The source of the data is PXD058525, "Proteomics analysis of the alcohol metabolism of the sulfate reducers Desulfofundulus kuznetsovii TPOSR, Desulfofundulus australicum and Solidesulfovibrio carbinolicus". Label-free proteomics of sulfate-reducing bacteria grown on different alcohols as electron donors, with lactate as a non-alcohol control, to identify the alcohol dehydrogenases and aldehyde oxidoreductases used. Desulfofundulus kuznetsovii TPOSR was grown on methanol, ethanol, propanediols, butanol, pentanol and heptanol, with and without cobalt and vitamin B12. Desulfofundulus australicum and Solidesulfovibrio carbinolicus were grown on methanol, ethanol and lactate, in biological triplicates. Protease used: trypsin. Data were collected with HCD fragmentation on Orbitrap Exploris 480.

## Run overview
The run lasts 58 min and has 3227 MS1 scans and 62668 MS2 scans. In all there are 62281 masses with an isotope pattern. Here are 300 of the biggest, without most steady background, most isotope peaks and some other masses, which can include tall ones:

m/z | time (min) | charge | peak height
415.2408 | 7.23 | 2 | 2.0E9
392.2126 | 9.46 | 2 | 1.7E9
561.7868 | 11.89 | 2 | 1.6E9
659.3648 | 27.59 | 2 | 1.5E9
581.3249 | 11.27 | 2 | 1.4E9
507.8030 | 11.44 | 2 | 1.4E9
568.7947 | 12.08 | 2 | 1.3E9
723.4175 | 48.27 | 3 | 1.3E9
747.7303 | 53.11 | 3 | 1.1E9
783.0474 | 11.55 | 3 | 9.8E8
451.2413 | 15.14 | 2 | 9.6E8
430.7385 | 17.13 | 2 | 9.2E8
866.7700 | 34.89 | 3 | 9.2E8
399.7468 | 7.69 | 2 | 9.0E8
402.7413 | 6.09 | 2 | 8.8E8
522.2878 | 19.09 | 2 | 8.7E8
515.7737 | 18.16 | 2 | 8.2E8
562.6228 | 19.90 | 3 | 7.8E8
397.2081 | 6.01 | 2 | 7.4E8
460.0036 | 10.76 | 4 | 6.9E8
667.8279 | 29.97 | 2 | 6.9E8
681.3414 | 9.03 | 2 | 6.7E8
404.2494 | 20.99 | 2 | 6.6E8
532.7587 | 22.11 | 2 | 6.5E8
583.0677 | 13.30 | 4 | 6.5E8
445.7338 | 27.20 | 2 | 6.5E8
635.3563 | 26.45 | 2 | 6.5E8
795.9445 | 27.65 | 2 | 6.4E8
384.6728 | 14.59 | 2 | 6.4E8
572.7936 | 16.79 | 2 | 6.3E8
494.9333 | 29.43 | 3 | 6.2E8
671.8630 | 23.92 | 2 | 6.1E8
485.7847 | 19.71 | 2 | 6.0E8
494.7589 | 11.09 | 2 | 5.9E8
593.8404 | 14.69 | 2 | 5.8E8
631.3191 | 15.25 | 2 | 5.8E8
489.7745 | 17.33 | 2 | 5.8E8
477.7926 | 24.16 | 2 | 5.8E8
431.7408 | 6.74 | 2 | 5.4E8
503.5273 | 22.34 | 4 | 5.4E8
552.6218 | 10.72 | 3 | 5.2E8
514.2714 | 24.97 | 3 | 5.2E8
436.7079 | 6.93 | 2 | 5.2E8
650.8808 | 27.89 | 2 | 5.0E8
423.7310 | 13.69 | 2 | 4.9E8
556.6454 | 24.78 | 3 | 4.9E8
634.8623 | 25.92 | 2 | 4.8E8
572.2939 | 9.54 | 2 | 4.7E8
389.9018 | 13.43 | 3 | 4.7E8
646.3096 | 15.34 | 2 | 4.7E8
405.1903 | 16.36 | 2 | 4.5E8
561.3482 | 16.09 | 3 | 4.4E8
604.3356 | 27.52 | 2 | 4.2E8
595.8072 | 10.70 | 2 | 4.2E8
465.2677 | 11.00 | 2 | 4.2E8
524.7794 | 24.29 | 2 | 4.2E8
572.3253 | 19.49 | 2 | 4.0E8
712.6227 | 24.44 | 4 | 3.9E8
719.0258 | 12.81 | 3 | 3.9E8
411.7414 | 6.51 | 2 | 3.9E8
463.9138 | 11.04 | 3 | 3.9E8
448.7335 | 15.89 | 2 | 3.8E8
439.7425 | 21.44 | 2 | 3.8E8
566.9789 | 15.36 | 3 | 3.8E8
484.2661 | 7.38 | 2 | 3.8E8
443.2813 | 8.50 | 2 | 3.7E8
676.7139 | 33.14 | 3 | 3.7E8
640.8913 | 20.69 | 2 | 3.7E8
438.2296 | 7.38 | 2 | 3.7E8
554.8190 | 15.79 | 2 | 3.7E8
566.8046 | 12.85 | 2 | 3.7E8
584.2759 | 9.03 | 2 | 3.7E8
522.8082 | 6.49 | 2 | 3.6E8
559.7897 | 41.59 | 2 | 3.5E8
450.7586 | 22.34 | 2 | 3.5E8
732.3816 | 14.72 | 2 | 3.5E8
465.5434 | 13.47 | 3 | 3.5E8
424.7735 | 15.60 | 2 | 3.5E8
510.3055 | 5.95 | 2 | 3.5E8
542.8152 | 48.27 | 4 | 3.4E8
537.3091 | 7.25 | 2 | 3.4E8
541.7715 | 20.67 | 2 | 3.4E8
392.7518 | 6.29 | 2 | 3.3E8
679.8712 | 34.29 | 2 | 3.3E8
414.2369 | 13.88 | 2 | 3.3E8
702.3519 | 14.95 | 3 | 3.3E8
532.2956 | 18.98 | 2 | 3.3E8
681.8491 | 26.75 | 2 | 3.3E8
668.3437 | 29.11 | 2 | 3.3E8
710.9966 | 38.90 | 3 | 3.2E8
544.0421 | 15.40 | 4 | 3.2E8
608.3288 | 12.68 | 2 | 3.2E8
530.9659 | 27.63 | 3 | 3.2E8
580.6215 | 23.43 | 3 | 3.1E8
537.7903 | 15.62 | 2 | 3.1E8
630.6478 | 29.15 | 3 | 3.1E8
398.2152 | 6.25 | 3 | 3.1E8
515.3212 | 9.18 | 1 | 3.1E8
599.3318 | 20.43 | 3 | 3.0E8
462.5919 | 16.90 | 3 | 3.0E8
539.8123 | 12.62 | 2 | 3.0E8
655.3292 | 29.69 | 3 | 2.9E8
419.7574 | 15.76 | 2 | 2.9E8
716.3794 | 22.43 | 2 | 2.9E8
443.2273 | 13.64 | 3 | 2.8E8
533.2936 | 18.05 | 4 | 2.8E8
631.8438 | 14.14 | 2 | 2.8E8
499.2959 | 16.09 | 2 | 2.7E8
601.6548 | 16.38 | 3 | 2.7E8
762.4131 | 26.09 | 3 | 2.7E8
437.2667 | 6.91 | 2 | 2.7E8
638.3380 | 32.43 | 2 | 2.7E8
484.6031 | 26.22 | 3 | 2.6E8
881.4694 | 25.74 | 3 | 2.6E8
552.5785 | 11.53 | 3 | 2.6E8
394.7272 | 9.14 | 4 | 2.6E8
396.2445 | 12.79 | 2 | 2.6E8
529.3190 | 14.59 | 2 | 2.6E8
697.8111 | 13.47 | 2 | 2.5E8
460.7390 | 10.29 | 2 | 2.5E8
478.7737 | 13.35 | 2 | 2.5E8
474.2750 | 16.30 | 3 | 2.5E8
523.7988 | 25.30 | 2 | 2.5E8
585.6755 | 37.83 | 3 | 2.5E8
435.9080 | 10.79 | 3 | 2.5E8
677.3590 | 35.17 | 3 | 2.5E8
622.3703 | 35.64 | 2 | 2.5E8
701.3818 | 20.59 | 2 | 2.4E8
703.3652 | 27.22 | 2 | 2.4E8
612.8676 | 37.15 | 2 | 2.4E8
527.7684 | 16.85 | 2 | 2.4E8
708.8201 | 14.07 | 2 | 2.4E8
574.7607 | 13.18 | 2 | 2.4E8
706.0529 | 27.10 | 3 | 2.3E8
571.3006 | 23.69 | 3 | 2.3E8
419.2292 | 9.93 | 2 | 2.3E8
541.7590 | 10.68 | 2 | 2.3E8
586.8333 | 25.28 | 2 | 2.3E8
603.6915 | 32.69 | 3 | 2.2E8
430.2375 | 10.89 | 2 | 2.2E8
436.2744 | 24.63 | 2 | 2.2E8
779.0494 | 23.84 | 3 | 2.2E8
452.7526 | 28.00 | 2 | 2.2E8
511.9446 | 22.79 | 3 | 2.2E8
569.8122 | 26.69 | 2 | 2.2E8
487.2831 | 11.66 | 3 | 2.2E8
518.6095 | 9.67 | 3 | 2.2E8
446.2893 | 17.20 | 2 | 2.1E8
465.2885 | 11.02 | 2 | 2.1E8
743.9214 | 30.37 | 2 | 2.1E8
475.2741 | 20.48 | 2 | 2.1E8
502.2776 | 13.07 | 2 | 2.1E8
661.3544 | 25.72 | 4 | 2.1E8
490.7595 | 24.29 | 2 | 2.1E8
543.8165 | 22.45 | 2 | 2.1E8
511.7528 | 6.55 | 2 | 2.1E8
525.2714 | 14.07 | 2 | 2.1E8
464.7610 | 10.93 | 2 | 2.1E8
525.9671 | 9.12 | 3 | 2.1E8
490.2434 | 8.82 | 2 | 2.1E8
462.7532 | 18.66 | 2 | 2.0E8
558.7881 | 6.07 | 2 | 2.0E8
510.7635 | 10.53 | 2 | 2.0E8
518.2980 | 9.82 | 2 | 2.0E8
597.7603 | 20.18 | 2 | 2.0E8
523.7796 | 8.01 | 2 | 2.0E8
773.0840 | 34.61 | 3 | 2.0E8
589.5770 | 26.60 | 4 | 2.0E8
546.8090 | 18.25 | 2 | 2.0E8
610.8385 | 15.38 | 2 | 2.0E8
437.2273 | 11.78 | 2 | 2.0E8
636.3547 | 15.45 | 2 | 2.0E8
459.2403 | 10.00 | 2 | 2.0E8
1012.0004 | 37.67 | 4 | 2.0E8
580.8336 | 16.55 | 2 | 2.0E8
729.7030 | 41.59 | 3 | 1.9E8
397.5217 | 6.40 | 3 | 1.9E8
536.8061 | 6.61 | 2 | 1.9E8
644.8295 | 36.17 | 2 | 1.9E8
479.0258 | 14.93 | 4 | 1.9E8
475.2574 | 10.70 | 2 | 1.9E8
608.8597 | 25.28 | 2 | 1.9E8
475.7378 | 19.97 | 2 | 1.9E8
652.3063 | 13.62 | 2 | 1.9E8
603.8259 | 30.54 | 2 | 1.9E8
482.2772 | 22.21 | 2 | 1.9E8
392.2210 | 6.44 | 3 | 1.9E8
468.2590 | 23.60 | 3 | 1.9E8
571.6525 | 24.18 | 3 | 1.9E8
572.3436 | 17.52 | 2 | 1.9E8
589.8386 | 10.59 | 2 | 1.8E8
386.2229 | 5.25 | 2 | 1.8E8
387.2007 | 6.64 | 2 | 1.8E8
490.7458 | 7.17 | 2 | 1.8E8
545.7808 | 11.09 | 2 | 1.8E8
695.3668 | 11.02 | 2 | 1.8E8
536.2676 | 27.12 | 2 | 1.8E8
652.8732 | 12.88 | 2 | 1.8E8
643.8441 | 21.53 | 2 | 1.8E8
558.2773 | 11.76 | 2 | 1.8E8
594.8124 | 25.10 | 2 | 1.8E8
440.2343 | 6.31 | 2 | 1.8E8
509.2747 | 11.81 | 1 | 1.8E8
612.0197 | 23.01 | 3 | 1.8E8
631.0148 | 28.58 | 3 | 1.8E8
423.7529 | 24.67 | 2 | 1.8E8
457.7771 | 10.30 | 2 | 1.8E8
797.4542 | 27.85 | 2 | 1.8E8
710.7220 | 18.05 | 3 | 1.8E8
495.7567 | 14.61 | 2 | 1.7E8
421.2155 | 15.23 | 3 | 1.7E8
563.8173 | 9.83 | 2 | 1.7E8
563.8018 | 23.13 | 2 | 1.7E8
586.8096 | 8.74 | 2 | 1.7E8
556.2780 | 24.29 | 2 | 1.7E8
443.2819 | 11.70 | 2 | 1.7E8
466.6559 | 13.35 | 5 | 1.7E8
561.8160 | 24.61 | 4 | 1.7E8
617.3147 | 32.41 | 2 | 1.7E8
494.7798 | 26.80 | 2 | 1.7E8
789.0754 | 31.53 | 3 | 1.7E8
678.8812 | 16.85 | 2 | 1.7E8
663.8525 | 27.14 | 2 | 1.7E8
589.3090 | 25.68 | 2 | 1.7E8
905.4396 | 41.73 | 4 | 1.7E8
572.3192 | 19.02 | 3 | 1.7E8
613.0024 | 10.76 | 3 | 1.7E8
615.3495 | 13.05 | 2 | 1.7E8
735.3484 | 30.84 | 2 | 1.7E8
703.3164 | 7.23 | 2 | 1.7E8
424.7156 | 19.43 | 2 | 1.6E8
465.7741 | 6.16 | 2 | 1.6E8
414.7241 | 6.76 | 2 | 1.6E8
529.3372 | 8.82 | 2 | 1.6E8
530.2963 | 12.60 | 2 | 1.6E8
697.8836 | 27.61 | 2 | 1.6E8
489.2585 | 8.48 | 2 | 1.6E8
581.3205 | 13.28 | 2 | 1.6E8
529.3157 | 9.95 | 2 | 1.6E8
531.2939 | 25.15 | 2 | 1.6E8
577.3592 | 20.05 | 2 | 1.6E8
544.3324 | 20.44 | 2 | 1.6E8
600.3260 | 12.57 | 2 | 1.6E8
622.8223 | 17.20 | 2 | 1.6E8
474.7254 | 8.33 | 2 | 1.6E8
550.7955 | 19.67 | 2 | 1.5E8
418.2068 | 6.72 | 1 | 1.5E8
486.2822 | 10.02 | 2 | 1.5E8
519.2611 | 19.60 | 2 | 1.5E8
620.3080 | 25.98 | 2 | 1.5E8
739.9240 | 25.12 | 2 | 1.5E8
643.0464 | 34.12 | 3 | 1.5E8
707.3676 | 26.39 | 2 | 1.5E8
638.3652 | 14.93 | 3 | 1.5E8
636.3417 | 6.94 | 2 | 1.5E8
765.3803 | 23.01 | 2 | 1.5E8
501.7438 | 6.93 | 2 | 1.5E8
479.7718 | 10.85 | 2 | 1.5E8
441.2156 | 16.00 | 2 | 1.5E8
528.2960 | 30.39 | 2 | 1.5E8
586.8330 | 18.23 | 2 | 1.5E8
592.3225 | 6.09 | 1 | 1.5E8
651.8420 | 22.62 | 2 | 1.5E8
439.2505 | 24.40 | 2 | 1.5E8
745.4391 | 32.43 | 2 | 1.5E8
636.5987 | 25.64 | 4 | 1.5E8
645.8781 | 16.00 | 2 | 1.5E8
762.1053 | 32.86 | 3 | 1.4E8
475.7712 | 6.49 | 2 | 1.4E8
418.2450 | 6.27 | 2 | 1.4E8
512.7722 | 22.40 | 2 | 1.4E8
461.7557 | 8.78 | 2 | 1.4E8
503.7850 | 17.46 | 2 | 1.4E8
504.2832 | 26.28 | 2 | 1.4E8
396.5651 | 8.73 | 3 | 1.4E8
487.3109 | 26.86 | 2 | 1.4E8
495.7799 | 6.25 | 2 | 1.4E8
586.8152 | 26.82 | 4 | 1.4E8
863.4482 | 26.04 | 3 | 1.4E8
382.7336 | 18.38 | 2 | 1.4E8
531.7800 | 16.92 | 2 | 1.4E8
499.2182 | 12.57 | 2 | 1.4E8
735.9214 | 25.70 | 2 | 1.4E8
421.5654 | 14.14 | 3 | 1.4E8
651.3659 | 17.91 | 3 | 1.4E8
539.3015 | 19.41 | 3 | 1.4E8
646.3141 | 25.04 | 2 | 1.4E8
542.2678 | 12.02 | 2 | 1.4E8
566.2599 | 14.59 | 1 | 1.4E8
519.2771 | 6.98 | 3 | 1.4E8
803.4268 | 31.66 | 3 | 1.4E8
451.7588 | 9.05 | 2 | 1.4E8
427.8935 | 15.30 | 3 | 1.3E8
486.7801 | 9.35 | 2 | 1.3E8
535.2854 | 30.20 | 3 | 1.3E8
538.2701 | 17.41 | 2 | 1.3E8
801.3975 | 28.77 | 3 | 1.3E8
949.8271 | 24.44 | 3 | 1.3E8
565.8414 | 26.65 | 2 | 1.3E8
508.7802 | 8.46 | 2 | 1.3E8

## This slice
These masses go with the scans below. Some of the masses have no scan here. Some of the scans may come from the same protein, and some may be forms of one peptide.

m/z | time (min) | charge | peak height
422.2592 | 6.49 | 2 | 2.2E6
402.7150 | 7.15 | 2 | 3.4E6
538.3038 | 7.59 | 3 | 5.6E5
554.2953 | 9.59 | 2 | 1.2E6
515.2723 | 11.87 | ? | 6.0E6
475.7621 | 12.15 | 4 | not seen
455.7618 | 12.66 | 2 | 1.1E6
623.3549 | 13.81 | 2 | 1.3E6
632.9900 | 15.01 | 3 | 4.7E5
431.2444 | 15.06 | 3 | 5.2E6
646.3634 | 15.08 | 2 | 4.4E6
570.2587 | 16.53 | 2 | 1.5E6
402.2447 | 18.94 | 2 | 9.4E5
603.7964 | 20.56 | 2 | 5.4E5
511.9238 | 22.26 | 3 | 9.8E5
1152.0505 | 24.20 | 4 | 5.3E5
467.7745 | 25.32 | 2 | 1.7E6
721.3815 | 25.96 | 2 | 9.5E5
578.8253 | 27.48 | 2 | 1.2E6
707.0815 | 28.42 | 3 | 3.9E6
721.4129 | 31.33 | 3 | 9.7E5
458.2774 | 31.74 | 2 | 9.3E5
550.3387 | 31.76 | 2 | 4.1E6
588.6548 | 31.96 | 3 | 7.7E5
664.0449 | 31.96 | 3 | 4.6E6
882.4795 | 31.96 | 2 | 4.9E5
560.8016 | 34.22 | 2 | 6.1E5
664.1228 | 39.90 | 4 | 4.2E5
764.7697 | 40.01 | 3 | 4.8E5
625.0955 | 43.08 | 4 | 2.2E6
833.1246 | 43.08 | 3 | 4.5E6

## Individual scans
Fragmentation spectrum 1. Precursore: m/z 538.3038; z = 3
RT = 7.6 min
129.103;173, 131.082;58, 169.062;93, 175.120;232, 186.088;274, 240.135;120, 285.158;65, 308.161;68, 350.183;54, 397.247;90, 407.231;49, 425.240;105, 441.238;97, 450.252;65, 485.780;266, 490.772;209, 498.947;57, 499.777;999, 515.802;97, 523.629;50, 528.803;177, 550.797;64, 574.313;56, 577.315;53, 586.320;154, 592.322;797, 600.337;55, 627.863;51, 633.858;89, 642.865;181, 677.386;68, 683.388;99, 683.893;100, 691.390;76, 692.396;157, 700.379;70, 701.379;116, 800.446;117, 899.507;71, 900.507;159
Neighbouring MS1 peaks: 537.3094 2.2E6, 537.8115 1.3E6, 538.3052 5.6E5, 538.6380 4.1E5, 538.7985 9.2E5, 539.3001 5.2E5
Best hit: RGISVKYLEQLIR with a calcium ion in place of two protons (+37.947 Da); the site is not settled
Confidence: 0.40
Runners-up: TQVIDTEVSPGVIVR [0.10]
Fragment annotation (best match): 175.120 is y1; 550.797 is y8++; 600.337 is y9++; 691.390 is y11-H2O++; 700.379 is y11++

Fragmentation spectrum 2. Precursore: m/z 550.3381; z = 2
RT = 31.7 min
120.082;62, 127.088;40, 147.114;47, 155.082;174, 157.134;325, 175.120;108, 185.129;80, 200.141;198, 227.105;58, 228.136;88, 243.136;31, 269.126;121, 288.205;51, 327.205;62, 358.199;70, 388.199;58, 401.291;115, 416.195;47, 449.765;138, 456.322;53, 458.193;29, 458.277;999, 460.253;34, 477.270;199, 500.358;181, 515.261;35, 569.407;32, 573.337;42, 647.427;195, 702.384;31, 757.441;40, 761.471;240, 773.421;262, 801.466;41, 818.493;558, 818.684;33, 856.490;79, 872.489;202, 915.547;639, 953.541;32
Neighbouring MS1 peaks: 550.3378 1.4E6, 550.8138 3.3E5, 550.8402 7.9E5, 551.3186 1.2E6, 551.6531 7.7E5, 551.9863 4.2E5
Best hit: ALPGNFVILR
Confidence: 0.99
Fragment annotation: 120.082 is immonium F; 127.088 is internal-PG-CO; 155.082 is internal-PG; 157.134 is a2; 175.120 is y1; 185.129 is b2; 269.126 is internal-PGN; 288.205 is y2; 401.291 is y3; 416.195 is internal-PGNF; 449.765 is y8-NH3++; 458.277 is y8++; 500.358 is y4; 515.261 is internal-PGNFV; 647.427 is y5; 761.471 is y6; 801.466 is y7-NH3; 818.493 is y7; 915.547 is y8

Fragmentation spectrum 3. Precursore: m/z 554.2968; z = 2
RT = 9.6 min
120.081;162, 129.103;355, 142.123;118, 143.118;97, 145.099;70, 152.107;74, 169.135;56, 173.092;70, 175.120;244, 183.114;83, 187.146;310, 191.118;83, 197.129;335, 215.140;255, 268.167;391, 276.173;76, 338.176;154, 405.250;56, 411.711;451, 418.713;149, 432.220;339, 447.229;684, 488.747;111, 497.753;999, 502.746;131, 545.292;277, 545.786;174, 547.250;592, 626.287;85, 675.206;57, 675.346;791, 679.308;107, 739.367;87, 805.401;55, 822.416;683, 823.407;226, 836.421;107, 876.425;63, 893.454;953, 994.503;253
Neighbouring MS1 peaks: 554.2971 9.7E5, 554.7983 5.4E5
Best hit: LTAFKDQER
Confidence: 0.99
Fragment annotation: 120.081 is immonium F; 145.099 is internal-TA-CO; 173.092 is internal-TA; 175.120 is y1; 187.146 is a2; 197.129 is b2-H2O; 215.140 is b2; 268.167 is b3-H2O; 276.173 is internal-FK; 338.176 is y5++; 411.711 is y6++; 432.220 is y3; 447.229 is y7++; 488.747 is y8-H2O++; 497.753 is y8++; 545.292 is parent-H2O++; 545.786 is parent-NH3++; 547.250 is y4; 675.346 is y5; 822.416 is y6; 876.425 is y7-NH3; 893.454 is y7; 994.503 is y8

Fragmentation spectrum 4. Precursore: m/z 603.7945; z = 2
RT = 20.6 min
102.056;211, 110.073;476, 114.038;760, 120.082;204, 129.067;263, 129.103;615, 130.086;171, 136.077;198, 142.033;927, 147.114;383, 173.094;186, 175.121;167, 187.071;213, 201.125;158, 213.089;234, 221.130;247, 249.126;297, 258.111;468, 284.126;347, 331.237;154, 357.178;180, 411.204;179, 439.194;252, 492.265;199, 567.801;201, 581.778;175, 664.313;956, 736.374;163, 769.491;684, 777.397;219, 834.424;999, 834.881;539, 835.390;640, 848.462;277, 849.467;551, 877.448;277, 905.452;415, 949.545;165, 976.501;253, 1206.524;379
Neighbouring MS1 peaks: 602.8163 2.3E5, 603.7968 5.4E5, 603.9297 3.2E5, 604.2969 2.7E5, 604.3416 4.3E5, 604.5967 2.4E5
Best hit: ETAAGLGDMVSR
Confidence: 0.99
Fragment annotation: 102.056 is a1; 175.121 is y1; 213.089 is b2-H2O; 284.126 is b3-H2O; 492.265 is y4; 664.313 is y6; 777.397 is y7; 834.424 is y8; 905.452 is y9; 976.501 is y10

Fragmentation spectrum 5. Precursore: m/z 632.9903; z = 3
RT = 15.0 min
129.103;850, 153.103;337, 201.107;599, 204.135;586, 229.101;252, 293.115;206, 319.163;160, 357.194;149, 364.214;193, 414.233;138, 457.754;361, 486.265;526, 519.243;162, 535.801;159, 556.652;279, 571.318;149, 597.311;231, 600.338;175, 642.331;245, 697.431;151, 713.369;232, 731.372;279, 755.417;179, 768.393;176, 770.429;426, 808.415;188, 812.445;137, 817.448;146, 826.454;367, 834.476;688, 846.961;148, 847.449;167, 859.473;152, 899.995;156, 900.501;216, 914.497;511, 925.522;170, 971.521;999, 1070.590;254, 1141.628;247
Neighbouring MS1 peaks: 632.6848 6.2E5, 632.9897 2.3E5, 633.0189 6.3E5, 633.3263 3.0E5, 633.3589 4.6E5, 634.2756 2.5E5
Best hit: SRPAGQPNPFVAYNGGHK
Confidence: 0.60
Fragment annotation: 129.103 is y1-H2O; 597.311 is b6; 808.415 is b8

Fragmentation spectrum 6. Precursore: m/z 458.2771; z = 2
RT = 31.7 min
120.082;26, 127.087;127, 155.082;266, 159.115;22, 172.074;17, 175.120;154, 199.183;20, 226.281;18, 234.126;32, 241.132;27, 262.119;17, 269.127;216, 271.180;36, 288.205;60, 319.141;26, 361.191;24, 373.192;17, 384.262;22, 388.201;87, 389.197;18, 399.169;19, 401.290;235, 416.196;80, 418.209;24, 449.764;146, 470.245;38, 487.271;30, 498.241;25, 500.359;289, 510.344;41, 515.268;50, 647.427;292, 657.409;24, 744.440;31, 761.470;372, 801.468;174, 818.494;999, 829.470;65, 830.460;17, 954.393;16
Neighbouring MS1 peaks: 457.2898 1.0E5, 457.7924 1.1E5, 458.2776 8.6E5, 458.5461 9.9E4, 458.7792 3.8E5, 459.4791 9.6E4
Against scan 2, the neutral mass is about 184.12 Da lighter. The two peak together, so the shorter may have broken off the longer in the ion source. The peaks in common include scan 2's y1, y2, y3, y4, y5, y6 and y7.
Best hit: PGNFVILR
Confidence: 0.99
Fragment annotation: 120.082 is immonium F; 127.087 is a2; 155.082 is b2; 172.074 is internal-GN; 175.120 is y1; 234.126 is internal-NF-CO; 241.132 is a3; 262.119 is internal-NF; 269.127 is b3; 271.180 is y2-NH3; 288.205 is y2; 319.141 is internal-GNF; 361.191 is internal-NFV; 384.262 is y3-NH3; 388.201 is a4; 399.169 is b4-NH3; 401.290 is y3; 416.196 is b4; 418.209 is internal-GNFV; 449.764 is parent-NH3++; 487.271 is a5; 498.241 is b5-NH3; 500.359 is y4; 515.268 is b5; 647.427 is y5; 744.440 is y6-NH3; 761.470 is y6; 801.468 is y7-NH3; 818.494 is y7

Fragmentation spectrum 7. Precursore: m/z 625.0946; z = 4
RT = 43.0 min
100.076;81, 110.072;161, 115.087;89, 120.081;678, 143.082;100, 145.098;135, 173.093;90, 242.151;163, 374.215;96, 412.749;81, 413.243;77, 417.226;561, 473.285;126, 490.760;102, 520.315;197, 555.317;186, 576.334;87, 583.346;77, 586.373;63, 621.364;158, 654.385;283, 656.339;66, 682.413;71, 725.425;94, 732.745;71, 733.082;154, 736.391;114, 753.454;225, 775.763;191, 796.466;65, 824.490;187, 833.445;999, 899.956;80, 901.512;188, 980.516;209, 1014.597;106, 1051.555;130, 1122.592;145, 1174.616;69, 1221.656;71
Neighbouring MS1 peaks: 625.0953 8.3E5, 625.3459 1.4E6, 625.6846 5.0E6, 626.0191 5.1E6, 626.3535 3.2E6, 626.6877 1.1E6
Best hit: ATESIFRELDAIHLSDLLVQAR
Confidence: 0.90
Fragment annotation: 110.072 is immonium H; 120.081 is immonium F; 145.098 is a2; 173.093 is b2; 374.215 is y3; 413.243 is internal-LDAI; 473.285 is y4; 576.334 is y10++; 586.373 is y5; 732.745 is y19+++; 733.082 is y19+++ 13C; 775.763 is y20+++; 796.466 is y7-H2O; 833.445 is b15-H2O++; 899.956 is b16++; 901.512 is y8; 1014.597 is y9
Probable co-eluting peptide: AAVLEAVVAAFPDTPIYK [z=3] - 143.082 is b2; 242.151 is b3; 520.315 is y4; 555.317 is b6; 621.364 is y5; 654.385 is b7; 736.391 is y6; 753.454 is b8; 824.490 is b9; 980.516 is y8; 1051.555 is y9; 1122.592 is y10; 1221.656 is y11

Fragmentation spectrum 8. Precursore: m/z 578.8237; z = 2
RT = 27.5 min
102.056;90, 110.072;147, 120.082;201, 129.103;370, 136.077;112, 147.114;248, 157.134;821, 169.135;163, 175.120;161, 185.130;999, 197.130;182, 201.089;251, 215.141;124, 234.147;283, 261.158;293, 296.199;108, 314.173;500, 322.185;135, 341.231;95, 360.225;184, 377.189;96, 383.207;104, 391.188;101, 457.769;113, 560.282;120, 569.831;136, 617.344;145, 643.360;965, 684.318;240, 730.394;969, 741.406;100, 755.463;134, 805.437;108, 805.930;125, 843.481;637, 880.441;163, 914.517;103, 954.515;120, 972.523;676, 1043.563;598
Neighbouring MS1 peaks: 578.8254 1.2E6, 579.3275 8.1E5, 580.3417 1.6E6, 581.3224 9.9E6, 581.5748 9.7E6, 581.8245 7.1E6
Best hit: IAELSPWVGGK
Confidence: 0.99
Fragment annotation: 102.056 is immonium E; 129.103 is y1-H2O; 147.114 is y1; 157.134 is a2; 185.130 is b2; 201.089 is internal-AE; 261.158 is y3; 314.173 is b3; 322.185 is y6++; 360.225 is y4; 643.360 is y6; 730.394 is y7; 843.481 is y8; 954.515 is y9-H2O; 972.523 is y9; 1043.563 is y10

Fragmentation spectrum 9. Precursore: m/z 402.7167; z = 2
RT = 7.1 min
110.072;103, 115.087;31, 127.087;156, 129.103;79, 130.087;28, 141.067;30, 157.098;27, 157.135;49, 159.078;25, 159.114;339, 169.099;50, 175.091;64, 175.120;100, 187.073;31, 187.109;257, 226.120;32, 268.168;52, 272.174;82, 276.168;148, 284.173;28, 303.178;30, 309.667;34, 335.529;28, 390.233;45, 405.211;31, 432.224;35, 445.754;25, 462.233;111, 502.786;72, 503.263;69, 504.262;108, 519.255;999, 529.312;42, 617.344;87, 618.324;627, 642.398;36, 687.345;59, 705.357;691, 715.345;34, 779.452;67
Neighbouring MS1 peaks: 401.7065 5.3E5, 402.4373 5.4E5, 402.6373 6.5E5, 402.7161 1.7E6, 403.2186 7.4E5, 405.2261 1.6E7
Best hit: VSVGGETR
Confidence: 0.99
Fragment annotation: 129.103 is internal-VG-CO; 157.098 is internal-VG; 159.078 is internal-GE-CO; 159.114 is a2; 169.099 is b2-H2O; 175.120 is y1; 187.073 is internal-GE; 187.109 is b2; 268.168 is b3-H2O; 276.168 is y2; 309.667 is y6++; 405.211 is y3; 462.233 is y4; 519.255 is y5; 618.324 is y6; 687.345 is y7-H2O; 705.357 is y7

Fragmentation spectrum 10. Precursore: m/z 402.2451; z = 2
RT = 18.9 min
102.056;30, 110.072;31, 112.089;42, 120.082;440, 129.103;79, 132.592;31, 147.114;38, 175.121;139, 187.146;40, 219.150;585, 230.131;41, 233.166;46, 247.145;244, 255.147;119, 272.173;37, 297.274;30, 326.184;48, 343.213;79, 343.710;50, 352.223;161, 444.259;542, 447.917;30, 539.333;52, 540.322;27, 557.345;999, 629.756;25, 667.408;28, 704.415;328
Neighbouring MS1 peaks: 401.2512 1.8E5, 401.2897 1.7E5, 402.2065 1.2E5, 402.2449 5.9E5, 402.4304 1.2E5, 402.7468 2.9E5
Best hit: VFLTAPR
Confidence: 0.99
Fragment annotation: 112.089 is immonium R-NH3; 120.082 is immonium F; 175.121 is y1; 219.150 is a2; 247.145 is b2; 255.147 is y2-NH3; 272.173 is y2; 326.184 is y3-NH3; 343.213 is y3; 343.710 is y6-H2O++; 444.259 is y4; 539.333 is y5-H2O; 540.322 is y5-NH3; 557.345 is y5; 704.415 is y6

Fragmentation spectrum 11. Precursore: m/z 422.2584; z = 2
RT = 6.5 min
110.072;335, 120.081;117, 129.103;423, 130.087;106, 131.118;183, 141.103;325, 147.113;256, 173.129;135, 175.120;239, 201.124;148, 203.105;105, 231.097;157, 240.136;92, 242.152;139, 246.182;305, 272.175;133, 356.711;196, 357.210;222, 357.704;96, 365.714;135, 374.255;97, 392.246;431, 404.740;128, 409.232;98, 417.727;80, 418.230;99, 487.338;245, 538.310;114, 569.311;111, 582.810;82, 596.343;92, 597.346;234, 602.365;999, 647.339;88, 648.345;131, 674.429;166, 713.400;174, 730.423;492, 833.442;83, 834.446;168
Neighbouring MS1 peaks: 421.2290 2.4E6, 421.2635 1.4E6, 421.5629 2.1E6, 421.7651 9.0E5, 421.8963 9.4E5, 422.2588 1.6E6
Best hit: IQDIAKR
Confidence: 0.90
Fragment annotation: 175.120 is y1; 242.152 is b2; 356.711 is y6-H2O++; 365.714 is y6++; 374.255 is y3; 487.338 is y4; 602.365 is y5; 713.400 is y6-NH3; 730.423 is y6

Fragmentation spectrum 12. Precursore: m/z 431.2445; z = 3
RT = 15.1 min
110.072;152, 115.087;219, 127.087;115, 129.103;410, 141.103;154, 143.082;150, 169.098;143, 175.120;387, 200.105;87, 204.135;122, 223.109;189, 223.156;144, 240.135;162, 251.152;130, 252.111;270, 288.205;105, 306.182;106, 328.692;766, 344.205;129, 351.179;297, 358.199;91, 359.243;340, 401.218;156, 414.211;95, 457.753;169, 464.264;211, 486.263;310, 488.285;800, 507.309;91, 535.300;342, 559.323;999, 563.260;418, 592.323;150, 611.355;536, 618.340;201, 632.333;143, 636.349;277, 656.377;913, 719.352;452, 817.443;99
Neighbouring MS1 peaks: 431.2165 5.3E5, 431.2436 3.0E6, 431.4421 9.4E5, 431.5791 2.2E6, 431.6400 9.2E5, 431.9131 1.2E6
Best hit: GGHVLATPAEAIR
Confidence: 0.99
Fragment annotation: 110.072 is immonium H; 141.103 is internal-PA-CO; 169.098 is internal-PA; 175.120 is y1; 252.111 is b3; 288.205 is y2; 328.692 is y6++; 351.179 is b4; 358.199 is b8-H2O++; 359.243 is y3; 464.264 is b5; 488.285 is y4; 507.309 is a6; 535.300 is b6; 559.323 is y5; 618.340 is b7-H2O; 636.349 is b7; 656.377 is y6

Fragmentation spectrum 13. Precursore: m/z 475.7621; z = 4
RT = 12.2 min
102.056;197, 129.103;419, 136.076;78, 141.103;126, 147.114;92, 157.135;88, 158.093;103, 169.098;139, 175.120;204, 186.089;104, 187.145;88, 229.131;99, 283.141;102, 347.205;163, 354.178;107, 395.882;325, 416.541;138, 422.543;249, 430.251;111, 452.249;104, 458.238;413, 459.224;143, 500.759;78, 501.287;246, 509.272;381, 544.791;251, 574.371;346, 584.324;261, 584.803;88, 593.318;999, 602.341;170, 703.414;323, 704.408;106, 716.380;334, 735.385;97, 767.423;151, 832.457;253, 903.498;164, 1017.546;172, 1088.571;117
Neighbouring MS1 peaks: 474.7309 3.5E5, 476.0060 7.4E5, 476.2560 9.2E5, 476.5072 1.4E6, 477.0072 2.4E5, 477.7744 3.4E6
Best hit: no peptide assigned
Seems to contain ions of: KLMGATNPANAEEGTIRK [z=4] - 147.114 is y1; 430.251 is b4; 501.287 is b5; 574.371 is y5; 703.414 is y6; 716.380 is b7; 832.457 is y7; 1088.571 is y10

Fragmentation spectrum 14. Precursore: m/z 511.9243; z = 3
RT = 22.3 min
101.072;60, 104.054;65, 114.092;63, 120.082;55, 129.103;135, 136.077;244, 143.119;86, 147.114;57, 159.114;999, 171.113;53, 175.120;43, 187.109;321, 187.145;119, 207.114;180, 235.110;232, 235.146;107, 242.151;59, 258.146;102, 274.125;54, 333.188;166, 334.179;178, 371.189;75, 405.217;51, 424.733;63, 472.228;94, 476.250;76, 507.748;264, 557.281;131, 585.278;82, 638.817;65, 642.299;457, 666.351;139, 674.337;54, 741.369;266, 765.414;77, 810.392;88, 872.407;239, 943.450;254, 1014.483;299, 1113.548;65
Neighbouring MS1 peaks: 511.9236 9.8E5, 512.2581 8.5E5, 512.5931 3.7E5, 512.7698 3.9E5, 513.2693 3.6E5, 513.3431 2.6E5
Best hit: SVAYVAAMVGHDGTR
Confidence: 0.99
Fragment annotation: 104.054 is immonium M; 136.077 is immonium Y; 143.119 is internal-VA-CO; 159.114 is a2; 171.113 is internal-VA; 175.120 is y1; 187.109 is b2; 207.114 is internal-AY-CO; 235.110 is internal-AY; 242.151 is internal-VAA; 258.146 is b3; 274.125 is internal-AAM; 333.188 is y3; 334.179 is internal-VAY; 371.189 is y7++; 405.217 is internal-AYVA; 472.228 is y9++; 507.748 is y10++; 557.281 is y11++; 585.278 is y5; 638.817 is y12++; 642.299 is y6; 674.337 is y13++; 741.369 is y7; 872.407 is y8; 943.450 is y9; 1014.483 is y10; 1113.548 is y11

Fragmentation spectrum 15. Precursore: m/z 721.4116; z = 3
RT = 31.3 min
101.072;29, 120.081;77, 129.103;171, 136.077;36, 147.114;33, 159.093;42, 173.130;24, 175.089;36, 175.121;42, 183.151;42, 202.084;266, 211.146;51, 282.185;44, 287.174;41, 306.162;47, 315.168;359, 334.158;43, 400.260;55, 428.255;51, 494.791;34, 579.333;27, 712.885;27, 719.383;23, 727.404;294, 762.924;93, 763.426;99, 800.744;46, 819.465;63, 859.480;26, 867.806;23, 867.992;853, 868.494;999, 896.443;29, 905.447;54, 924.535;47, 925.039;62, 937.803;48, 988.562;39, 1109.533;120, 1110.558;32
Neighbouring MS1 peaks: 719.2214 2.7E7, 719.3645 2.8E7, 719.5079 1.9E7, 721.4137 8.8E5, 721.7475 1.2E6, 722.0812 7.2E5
Best hit: SNLLPLAPVGPDAAARPYLAR
Confidence: 0.90
Fragment annotation: 136.077 is immonium Y; 175.121 is y1; 183.151 is internal-LP-CO; 202.084 is b2; 211.146 is internal-LP; 282.185 is internal-PLA; 287.174 is a3; 315.168 is b3; 400.260 is a4; 428.255 is b4; 494.791 is y9++; 727.404 is y14++; 762.924 is y15++; 763.426 is b16-H2O++; 819.465 is y16++; 859.480 is y17-NH3++; 867.992 is y17++; 868.494 is y17++ 13C; 924.535 is y18++; 925.039 is y18++ 13C

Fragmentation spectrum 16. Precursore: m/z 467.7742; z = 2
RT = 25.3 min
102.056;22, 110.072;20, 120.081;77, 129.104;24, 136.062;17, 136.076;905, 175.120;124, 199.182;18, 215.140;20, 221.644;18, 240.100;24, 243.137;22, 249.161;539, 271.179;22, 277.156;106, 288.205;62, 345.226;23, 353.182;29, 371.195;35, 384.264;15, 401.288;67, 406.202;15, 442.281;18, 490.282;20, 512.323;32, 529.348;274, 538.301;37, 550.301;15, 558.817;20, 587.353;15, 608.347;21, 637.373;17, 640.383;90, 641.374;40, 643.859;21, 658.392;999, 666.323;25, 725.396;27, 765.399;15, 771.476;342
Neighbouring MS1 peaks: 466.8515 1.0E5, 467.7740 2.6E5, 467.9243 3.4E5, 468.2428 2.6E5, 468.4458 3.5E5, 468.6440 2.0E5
Best hit: YLEQLIR
Confidence: 0.70
Runners-up: YLEQLLR [0.25]
Fragment annotation (best match): 102.056 is immonium E; 136.076 is immonium Y; 175.120 is y1; 215.140 is internal-LE-CO; 243.137 is internal-LE; 249.161 is a2; 271.179 is y2-NH3; 277.156 is b2; 288.205 is y2; 353.182 is internal-LEQ-H2O; 371.195 is internal-LEQ; 384.264 is y3-NH3; 401.288 is y3; 406.202 is b3; 512.323 is y4-NH3; 529.348 is y4; 640.383 is y5-H2O; 658.392 is y5; 771.476 is y6

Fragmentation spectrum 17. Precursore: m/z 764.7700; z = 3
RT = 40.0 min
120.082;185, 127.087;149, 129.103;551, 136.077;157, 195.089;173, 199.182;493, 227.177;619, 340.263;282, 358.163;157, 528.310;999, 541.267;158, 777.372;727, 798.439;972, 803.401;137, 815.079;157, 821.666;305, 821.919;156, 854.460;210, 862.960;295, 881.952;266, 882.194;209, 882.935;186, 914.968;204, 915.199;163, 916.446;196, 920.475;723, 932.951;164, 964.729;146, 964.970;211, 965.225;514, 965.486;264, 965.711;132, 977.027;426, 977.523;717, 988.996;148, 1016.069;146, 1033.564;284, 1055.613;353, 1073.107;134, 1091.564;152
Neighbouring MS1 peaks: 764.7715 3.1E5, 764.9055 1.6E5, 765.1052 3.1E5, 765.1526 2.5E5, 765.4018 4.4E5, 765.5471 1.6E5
Best hit: LLLLDEPASGLDPASAVWLRR
Confidence: 0.90
Fragment annotation: 199.182 is a2; 227.177 is b2; 340.263 is b3; 358.163 is internal-LDE; 528.310 is y9++; 541.267 is internal-PASGLD; 798.439 is y15++; 862.960 is y16++; 920.475 is y17++; 977.027 is y18++; 977.523 is y18++ 13C; 1033.564 is y19++; 1055.613 is y9

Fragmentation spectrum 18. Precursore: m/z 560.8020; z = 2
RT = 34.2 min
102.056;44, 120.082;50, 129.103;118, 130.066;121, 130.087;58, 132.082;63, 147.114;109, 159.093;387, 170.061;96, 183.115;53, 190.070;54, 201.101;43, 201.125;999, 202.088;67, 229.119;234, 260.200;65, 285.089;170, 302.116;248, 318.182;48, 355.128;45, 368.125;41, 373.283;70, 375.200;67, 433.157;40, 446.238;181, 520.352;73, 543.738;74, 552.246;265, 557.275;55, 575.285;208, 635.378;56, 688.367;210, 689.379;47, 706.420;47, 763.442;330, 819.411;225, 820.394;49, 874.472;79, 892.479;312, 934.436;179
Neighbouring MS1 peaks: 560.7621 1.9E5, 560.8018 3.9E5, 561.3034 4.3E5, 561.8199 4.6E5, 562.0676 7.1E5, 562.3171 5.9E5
Best hit: DLEGADFLLK
Confidence: 0.99
Fragment annotation: 102.056 is immonium E; 120.082 is immonium F; 129.103 is y1-H2O; 130.087 is y1-NH3; 147.114 is y1; 201.125 is a2; 229.119 is b2; 260.200 is y2; 373.283 is y3; 520.352 is y4; 635.378 is y5; 689.379 is y6-NH3; 706.420 is y6; 763.442 is y7; 874.472 is y8-H2O; 892.479 is y8

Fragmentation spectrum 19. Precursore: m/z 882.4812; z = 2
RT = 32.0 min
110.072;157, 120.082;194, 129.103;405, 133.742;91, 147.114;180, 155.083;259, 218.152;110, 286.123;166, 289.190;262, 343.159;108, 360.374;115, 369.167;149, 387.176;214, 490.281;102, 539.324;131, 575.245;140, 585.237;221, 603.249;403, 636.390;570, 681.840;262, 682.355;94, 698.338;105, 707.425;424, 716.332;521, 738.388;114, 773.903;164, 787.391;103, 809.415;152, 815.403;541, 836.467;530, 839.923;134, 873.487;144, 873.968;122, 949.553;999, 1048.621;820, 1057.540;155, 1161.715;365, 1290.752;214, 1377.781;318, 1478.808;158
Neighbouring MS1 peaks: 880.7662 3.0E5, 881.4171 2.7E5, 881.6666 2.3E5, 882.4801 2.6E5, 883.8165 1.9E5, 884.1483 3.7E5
Best hit: PGMTSELVIEAPHIAAK
Confidence: 0.99
Fragment annotation: 110.072 is immonium H; 129.103 is y1-H2O; 147.114 is y1; 155.083 is b2; 218.152 is y2; 286.123 is b3; 289.190 is y3; 369.167 is b4-H2O; 387.176 is b4; 490.281 is internal-PHIAA; 585.237 is b6-H2O; 603.249 is b6; 636.390 is y6; 681.840 is b13++; 707.425 is y7; 716.332 is b7; 738.388 is b14++; 773.903 is b15++; 809.415 is b16++; 815.403 is b8; 836.467 is y8; 873.487 is parent-H2O++; 873.968 is parent-NH3++; 949.553 is y9; 1048.621 is y10; 1057.540 is b10; 1161.715 is y11; 1290.752 is y12; 1377.781 is y13

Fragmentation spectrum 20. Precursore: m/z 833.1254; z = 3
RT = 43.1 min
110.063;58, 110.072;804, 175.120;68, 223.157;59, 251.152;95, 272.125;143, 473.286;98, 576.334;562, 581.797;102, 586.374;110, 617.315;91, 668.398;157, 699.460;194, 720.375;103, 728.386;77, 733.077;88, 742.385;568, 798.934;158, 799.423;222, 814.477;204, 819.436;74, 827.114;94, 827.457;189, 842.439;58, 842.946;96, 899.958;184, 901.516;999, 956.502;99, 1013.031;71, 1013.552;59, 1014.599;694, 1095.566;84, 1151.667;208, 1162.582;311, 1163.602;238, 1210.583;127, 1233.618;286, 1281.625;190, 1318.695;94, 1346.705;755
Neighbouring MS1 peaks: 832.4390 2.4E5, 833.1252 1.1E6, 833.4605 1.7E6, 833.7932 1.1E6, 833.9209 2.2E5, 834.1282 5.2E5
The same neutral mass as scan 7, in a different charge state and at about the same time. Shared peaks include that scan's b16++, y4, y5, y8, y9 and y10++.
Best hit: ATESIFRELDAIHLSDLLVQAR
Confidence: 0.90
Fragment annotation: 110.072 is immonium H; 175.120 is y1; 223.157 is internal-IH-CO; 251.152 is internal-IH; 473.286 is y4; 576.334 is y10++; 581.797 is b10++; 586.374 is y5; 617.315 is b11++; 668.398 is y12++; 699.460 is y6; 742.385 is b13++; 798.934 is b14++; 814.477 is y7; 827.114 is parent-H2O+++; 827.457 is parent-NH3+++; 842.439 is b15++; 842.946 is b15++ 13C; 899.958 is b16++; 901.516 is y8; 956.502 is b17++; 1013.031 is b18++; 1014.599 is y9; 1151.667 is y10; 1162.582 is b10; 1233.618 is b11; 1346.705 is b12
Probable co-eluting peptide: DGVIADFEVTEAMLR [z=2] - 272.125 is b3; 720.375 is y6; 1210.583 is y10; 1281.625 is y11

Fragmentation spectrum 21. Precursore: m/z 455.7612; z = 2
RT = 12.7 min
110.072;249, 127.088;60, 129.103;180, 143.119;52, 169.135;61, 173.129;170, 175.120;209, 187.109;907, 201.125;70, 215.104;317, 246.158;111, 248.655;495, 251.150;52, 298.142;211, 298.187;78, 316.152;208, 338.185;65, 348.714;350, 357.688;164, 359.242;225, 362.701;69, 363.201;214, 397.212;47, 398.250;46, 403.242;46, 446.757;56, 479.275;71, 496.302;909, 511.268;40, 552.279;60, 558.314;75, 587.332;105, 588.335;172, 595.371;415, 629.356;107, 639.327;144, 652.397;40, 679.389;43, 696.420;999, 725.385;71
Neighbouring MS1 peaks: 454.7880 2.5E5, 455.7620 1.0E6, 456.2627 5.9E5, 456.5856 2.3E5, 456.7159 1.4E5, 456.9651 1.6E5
Best hit: DVTVHLAR
Confidence: 0.99
Fragment annotation: 110.072 is immonium H; 173.129 is internal-VT-CO; 175.120 is y1; 187.109 is a2; 201.125 is internal-VT; 215.104 is b2; 246.158 is y2; 248.655 is y4++; 251.150 is internal-HL; 298.142 is b3-H2O; 298.187 is y5++; 316.152 is b3; 338.185 is internal-TVH; 348.714 is y6++; 359.242 is y3; 397.212 is b4-H2O; 398.250 is y7++; 446.757 is parent-H2O++; 479.275 is y4-NH3; 496.302 is y4; 552.279 is b5; 595.371 is y5; 679.389 is y6-NH3; 696.420 is y6

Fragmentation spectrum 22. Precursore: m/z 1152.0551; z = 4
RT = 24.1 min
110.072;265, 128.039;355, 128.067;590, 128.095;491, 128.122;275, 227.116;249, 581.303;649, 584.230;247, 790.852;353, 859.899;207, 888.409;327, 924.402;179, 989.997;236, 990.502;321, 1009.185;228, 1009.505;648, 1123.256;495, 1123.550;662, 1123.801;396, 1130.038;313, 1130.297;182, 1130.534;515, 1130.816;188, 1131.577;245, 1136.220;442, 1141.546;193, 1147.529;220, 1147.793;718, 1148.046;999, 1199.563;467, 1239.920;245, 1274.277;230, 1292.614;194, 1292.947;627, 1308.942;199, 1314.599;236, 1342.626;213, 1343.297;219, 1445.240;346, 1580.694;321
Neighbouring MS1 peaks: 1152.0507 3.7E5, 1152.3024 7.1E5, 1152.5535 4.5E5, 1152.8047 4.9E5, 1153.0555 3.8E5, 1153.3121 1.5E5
Best hit: no reliable match

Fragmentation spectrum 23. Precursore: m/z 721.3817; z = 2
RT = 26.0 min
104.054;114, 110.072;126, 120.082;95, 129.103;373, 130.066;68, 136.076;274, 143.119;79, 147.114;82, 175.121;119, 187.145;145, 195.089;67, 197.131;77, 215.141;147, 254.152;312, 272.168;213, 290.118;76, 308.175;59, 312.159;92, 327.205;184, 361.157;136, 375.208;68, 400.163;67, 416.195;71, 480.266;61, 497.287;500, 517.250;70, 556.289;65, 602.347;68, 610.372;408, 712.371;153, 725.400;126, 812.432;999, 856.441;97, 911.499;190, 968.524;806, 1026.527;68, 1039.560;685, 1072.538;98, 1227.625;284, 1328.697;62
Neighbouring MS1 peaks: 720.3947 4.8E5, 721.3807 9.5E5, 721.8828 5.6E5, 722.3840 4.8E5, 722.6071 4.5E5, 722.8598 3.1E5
Best hit: LTGMAGVSDLPGAPR
Confidence: 0.99
Fragment annotation: 104.054 is immonium M; 175.121 is y1; 187.145 is a2; 197.131 is b2-H2O; 215.141 is b2; 254.152 is b3-H2O; 290.118 is internal-TGM; 361.157 is internal-TGMA; 497.287 is y5; 610.372 is y6; 712.371 is parent-H2O++; 725.400 is y7; 812.432 is y8; 911.499 is y9; 968.524 is y10; 1039.560 is y11; 1227.625 is y13

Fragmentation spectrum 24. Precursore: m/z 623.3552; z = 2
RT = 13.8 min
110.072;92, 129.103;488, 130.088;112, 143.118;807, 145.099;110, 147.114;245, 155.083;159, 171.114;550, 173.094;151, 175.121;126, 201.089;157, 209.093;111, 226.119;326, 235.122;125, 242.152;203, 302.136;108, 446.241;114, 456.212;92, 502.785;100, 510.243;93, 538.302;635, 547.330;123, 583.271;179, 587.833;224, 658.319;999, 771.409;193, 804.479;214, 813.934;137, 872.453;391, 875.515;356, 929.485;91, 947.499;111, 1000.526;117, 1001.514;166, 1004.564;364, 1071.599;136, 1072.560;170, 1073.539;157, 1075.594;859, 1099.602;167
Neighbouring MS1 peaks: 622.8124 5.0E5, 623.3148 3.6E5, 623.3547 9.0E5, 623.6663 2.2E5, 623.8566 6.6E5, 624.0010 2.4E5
Best hit: AVAEATRPFGVK
Confidence: 0.99
Fragment annotation: 129.103 is y1-H2O; 130.088 is y1-NH3; 143.118 is a2; 147.114 is y1; 171.114 is b2; 201.089 is internal-AE; 242.152 is b3; 302.136 is internal-EAT; 502.785 is y9++; 538.302 is y10++; 547.330 is y5; 587.833 is y11++; 804.479 is y7; 875.515 is y8; 1000.526 is b10; 1004.564 is y9; 1071.599 is a11; 1075.594 is y10; 1099.602 is b11
Probable co-eluting peptide: ATAETLPDEAAR [z=2] - 173.094 is b2; 175.121 is y1; 446.241 is y4; 658.319 is y6; 771.409 is y7; 872.453 is y8

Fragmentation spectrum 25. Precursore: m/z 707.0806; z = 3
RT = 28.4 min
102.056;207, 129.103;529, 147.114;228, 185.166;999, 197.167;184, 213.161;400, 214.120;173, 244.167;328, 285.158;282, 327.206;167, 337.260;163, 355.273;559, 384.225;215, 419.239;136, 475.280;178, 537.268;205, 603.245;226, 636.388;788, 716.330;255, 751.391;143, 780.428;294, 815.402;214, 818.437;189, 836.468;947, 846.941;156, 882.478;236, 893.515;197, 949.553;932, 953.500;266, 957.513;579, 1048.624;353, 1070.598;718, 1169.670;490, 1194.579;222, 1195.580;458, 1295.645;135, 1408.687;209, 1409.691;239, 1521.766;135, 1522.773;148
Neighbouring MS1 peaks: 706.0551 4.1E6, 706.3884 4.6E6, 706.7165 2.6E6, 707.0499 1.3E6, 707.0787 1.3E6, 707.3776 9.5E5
Best hit: KLIPGMTSELVIEAPHIAAK selected as M+1
Confidence: 0.90
Fragment annotation: 102.056 is immonium E; 129.103 is y1-H2O; 147.114 is y1; 185.166 is internal-LV-CO; 213.161 is internal-LV; 337.260 is b3-H2O; 355.273 is b3; 475.280 is y9++; 603.245 is internal-PGMTSE; 636.388 is y6; 836.468 is y8; 882.478 is y17++; 949.553 is y9; 957.513 is b9; 1048.624 is y10; 1070.598 is b10; 1169.670 is b11

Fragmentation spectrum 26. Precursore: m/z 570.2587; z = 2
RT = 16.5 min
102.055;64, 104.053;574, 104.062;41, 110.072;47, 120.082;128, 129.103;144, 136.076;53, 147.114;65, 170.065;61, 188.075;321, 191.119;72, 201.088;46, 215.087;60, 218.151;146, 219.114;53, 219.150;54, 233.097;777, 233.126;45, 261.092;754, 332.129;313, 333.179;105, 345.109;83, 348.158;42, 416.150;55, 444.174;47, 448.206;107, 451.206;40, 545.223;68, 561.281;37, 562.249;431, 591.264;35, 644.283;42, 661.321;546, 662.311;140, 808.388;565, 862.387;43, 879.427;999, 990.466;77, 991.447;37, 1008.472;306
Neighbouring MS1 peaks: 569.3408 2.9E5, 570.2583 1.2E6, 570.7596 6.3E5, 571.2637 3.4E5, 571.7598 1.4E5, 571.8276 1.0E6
Best hit: MEAFVNDDAK
Confidence: 0.99
Fragment annotation: 102.055 is immonium E; 104.053 is immonium M; 120.082 is immonium F; 129.103 is y1-H2O; 147.114 is y1; 191.119 is internal-AF-CO; 201.088 is internal-EA; 218.151 is y2; 219.114 is internal-AF; 233.097 is a2; 261.092 is b2; 332.129 is b3; 333.179 is y3; 345.109 is internal-NDD; 348.158 is internal-EAF; 444.174 is internal-VNDD; 448.206 is y4; 545.223 is y5-NH3; 562.249 is y5; 661.321 is y6; 808.388 is y7; 879.427 is y8; 990.466 is y9-H2O; 991.447 is y9-NH3; 1008.472 is y9

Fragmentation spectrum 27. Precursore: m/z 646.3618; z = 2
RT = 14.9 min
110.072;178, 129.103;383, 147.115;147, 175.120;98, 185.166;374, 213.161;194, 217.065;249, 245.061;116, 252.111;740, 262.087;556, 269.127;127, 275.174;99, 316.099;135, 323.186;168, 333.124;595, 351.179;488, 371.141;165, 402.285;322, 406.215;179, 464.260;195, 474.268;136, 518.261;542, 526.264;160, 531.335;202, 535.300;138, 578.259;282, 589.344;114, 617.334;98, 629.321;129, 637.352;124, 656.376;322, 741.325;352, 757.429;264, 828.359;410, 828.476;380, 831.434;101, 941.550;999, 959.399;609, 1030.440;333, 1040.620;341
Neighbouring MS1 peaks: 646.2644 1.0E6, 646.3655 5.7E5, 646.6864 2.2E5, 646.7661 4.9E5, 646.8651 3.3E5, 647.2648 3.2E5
The same neutral mass as scan 12, in a different charge state and at about the same time. The peaks in common include scan 12's b3, b4, b5, b6, y1 and y6.
Best hit: GGHVLATPAEAIR
Confidence: 0.99
Fragment annotation: 110.072 is immonium H; 175.120 is y1; 252.111 is b3; 323.186 is a4; 351.179 is b4; 406.215 is y8-NH3++; 464.260 is b5; 535.300 is b6; 589.344 is y11++; 637.352 is parent-H2O++; 656.376 is y6; 757.429 is y7; 828.476 is y8; 941.550 is y9; 1040.620 is y10
Probable co-eluting peptide: M(ox)NAMSYGDMQK [z=2] - 147.115 is y1; 262.087 is b2; 275.174 is y2; 333.124 is b3; 741.325 is y6; 828.359 is y7; 959.399 is y8; 1030.440 is y9

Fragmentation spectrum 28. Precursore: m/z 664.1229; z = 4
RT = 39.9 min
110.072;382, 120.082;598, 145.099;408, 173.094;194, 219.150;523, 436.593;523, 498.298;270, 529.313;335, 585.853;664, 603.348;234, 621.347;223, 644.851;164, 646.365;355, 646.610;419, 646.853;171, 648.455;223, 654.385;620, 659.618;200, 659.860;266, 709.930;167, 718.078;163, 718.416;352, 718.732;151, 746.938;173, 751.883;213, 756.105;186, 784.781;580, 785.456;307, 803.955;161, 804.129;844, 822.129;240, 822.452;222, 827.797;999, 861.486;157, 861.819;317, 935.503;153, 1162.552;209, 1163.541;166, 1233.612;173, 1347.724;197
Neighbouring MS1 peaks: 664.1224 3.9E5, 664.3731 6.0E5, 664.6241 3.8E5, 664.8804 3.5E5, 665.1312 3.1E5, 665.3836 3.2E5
Relative to scan 7, this peptide measures about 156.11 Da heavier. The peaks in common include that scan's b2. Shifted by that mass, divided by the ion's charge: that scan's y10++ to 654.385 (y11++ here), y19+++ to 784.781 (y20+++ here), y20+++ to 827.797 (y21+++ here).
Best hit: ATESIFRELDAIHLSDLLVQARR
Confidence: 0.90
Fragment annotation: 110.072 is immonium H; 120.082 is immonium F; 145.099 is a2; 173.094 is b2; 436.593 is y11+++; 529.313 is y9++; 585.853 is y10++; 646.365 is y22++++; 654.385 is y11++; 659.618 is parent-H2O++++; 659.860 is parent-NH3++++; 718.078 is y18+++; 718.416 is y18+++ 13C; 784.781 is y20+++; 803.955 is y14++; 827.797 is y21+++; 861.486 is y22+++; 861.819 is y22+++ 13C; 1233.612 is b11

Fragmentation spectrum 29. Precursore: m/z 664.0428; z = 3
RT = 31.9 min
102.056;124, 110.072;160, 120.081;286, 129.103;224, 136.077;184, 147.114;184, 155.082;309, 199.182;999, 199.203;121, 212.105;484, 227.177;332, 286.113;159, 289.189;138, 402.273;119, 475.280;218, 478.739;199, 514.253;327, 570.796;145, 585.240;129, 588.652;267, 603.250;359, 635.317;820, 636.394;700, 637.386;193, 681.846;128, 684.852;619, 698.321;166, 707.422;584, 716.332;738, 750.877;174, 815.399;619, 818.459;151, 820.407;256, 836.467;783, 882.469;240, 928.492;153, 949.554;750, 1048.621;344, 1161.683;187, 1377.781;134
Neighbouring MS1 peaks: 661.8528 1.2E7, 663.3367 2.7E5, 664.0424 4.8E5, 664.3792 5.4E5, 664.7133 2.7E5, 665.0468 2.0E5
Against scan 19, this peptide measures about 226.16 Da heavier. The two peak together, so the shorter may have broken off the longer in the ion source. The peaks in common include that scan's y1, y3, y7, y8, y9, y10 and y13.
Best hit: LIPGMTSELVIEAPHIAAK
Confidence: 0.99
Fragment annotation: 102.056 is immonium E; 110.072 is immonium H; 129.103 is y1-H2O; 147.114 is y1; 155.082 is internal-PG; 199.182 is a2; 227.177 is b2; 289.189 is y3; 402.273 is y4; 475.280 is y9++; 588.652 is y17+++; 603.250 is internal-PGMTSE; 707.422 is y7; 818.459 is y8-H2O; 836.467 is y8; 882.469 is y17++; 949.554 is y9; 1048.621 is y10; 1377.781 is y13

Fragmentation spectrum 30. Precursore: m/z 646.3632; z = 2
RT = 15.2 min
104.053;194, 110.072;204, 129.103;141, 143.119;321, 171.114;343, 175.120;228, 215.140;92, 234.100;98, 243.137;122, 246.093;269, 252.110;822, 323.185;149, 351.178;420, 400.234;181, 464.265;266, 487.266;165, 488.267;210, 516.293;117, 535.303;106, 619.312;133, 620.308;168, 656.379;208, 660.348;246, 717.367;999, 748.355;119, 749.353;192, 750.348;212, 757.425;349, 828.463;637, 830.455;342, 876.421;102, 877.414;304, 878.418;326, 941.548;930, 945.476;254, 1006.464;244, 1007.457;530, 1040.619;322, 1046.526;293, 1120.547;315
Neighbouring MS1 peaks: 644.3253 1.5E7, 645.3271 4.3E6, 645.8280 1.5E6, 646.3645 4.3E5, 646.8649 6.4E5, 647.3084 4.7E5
Same neutral mass as scan 12, at another charge and at about the same time. Recurring here: that scan's b3, b4, b5, b6, y1 and y6.
Best hit: GGHVLATPAEAIR
Confidence: 0.99
Fragment annotation: 110.072 is immonium H; 175.120 is y1; 234.100 is b3-H2O; 252.110 is b3; 323.185 is a4; 351.178 is b4; 464.265 is b5; 535.303 is b6; 656.379 is y6; 757.425 is y7; 828.463 is y8; 941.548 is y9; 1040.619 is y10
Probable co-eluting peptide: MNTDLGGSGGNLR [z=2] - 246.093 is b2; 516.293 is y5; 660.348 is y7; 717.367 is y8; 830.455 is y9; 945.476 is y10; 1046.526 is y11

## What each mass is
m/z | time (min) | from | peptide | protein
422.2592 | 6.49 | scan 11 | IQDIAKR | Rrf2 family transcriptional regulator (A0A4P6HLX2)
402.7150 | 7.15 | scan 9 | VSVGGETR | Sulfide/dihydroorotate dehydrogenase-like FAD/NAD-binding protein (A0A4P6HHU1)
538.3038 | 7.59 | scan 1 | RGISVKYLEQLIR + a calcium ion in place of two protons (+37.947 Da) (site open) (only a guess) | Rrf2 family transcriptional regulator (A0A4P6HLX2), if the peptide is right
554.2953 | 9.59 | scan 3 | LTAFKDQER | Sulfide/dihydroorotate dehydrogenase-like FAD/NAD-binding protein (A0A4P6HHU1)
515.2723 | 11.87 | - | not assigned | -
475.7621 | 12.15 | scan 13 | not assigned | -
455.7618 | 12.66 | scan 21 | DVTVHLAR | Membrane biogenesis protein (A0A4P6HXD2)
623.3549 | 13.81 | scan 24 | AVAEATRPFGVK | Sulfide/dihydroorotate dehydrogenase-like FAD/NAD-binding protein (A0A4P6HHU1)
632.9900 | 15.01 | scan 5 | SRPAGQPNPFVAYNGGHK (uncertain) | VOC domain-containing protein (A0A4P6HLJ5), if the peptide is right
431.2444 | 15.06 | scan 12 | GGHVLATPAEAIR | Rrf2 family transcriptional regulator (A0A4P6HLX2)
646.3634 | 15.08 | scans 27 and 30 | GGHVLATPAEAIR | Rrf2 family transcriptional regulator (A0A4P6HLX2)
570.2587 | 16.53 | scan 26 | MEAFVNDDAK | VOC domain-containing protein (A0A4P6HLJ5)
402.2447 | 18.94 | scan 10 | VFLTAPR | ABC transporter ATP-binding protein (A0A4P6HR04)
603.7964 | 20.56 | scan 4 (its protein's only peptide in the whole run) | ETAAGLGDMVSR | histidine kinase (A0A4P6HLQ2) (rests on one peptide)
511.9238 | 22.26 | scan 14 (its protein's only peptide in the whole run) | SVAYVAAMVGHDGTR | Universal stress protein (A0A4P6HL61) (rests on one peptide)
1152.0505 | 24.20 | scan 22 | not assigned | -
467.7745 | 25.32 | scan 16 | YLEQLIR (I or L uncertain) | Rrf2 family transcriptional regulator (A0A4P6HLX2)
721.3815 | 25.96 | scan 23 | LTGMAGVSDLPGAPR | Membrane biogenesis protein (A0A4P6HXD2)
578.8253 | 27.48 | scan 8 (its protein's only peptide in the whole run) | IAELSPWVGGK | DNA-binding response regulator (A0A4P6HJR6) (rests on one peptide)
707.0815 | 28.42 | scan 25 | KLIPGMTSELVIEAPHIAAK selected as M+1 | Sulfide/dihydroorotate dehydrogenase-like FAD/NAD-binding protein (A0A4P6HHU1)
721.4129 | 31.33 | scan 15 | SNLLPLAPVGPDAAARPYLAR | VOC domain-containing protein (A0A4P6HLJ5)
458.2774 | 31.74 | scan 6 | PGNFVILR | Sulfide/dihydroorotate dehydrogenase-like FAD/NAD-binding protein (A0A4P6HHU1)
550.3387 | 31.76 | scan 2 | ALPGNFVILR | Sulfide/dihydroorotate dehydrogenase-like FAD/NAD-binding protein (A0A4P6HHU1)
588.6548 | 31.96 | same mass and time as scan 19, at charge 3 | PGMTSELVIEAPHIAAK | Sulfide/dihydroorotate dehydrogenase-like FAD/NAD-binding protein (A0A4P6HHU1)
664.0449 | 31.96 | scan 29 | LIPGMTSELVIEAPHIAAK | Sulfide/dihydroorotate dehydrogenase-like FAD/NAD-binding protein (A0A4P6HHU1)
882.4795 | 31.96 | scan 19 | PGMTSELVIEAPHIAAK | Sulfide/dihydroorotate dehydrogenase-like FAD/NAD-binding protein (A0A4P6HHU1)
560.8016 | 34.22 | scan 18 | DLEGADFLLK | VOC domain-containing protein (A0A4P6HLJ5)
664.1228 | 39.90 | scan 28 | ATESIFRELDAIHLSDLLVQARR | Rrf2 family transcriptional regulator (A0A4P6HLX2)
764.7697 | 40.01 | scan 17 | LLLLDEPASGLDPASAVWLRR | ABC transporter ATP-binding protein (A0A4P6HR04)
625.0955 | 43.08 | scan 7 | ATESIFRELDAIHLSDLLVQAR | Rrf2 family transcriptional regulator (A0A4P6HLX2)
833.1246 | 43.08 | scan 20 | ATESIFRELDAIHLSDLLVQAR | Rrf2 family transcriptional regulator (A0A4P6HLX2)

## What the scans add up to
- Scans 2, 3, 6, 9, 19, 24, 25 and 29: 8 peptides of Sulfide/dihydroorotate dehydrogenase-like FAD/NAD-binding protein (C3Y92_04745, A0A4P6HHU1, Solidesulfovibrio carbinolicus). These scans cover residues 10-39, 198-209, 230-237 and 260-268 of its 283 residues.
- Scans 7, 11, 12, 16, 20, 27, 28 and 30: 5 peptides of Rrf2 family transcriptional regulator (C3Y92_13390, A0A4P6HLX2, Solidesulfovibrio carbinolicus). These scans cover residues 28-34, 41-47, 63-75 and 114-136 of its 145 residues. Scan 1 may belong here too.
- Scans 10 and 17: 2 peptides of ABC transporter ATP-binding protein (C3Y92_10825, A0A4P6HR04, Solidesulfovibrio carbinolicus). These scans cover residues 139-166 of its 223 residues.
- Scans 15, 18 and 26: 3 peptides of VOC domain-containing protein (C3Y92_11850, A0A4P6HLJ5, Solidesulfovibrio carbinolicus). These scans cover residues 1-10, 81-90 and 184-204 of its 368 residues. Scan 5 may belong here too.
- Scans 21 and 23: 2 peptides of Membrane biogenesis protein (C3Y92_01100, A0A4P6HXD2, Solidesulfovibrio carbinolicus). These scans cover residues 123-130 and 285-299 of its 1244 residues.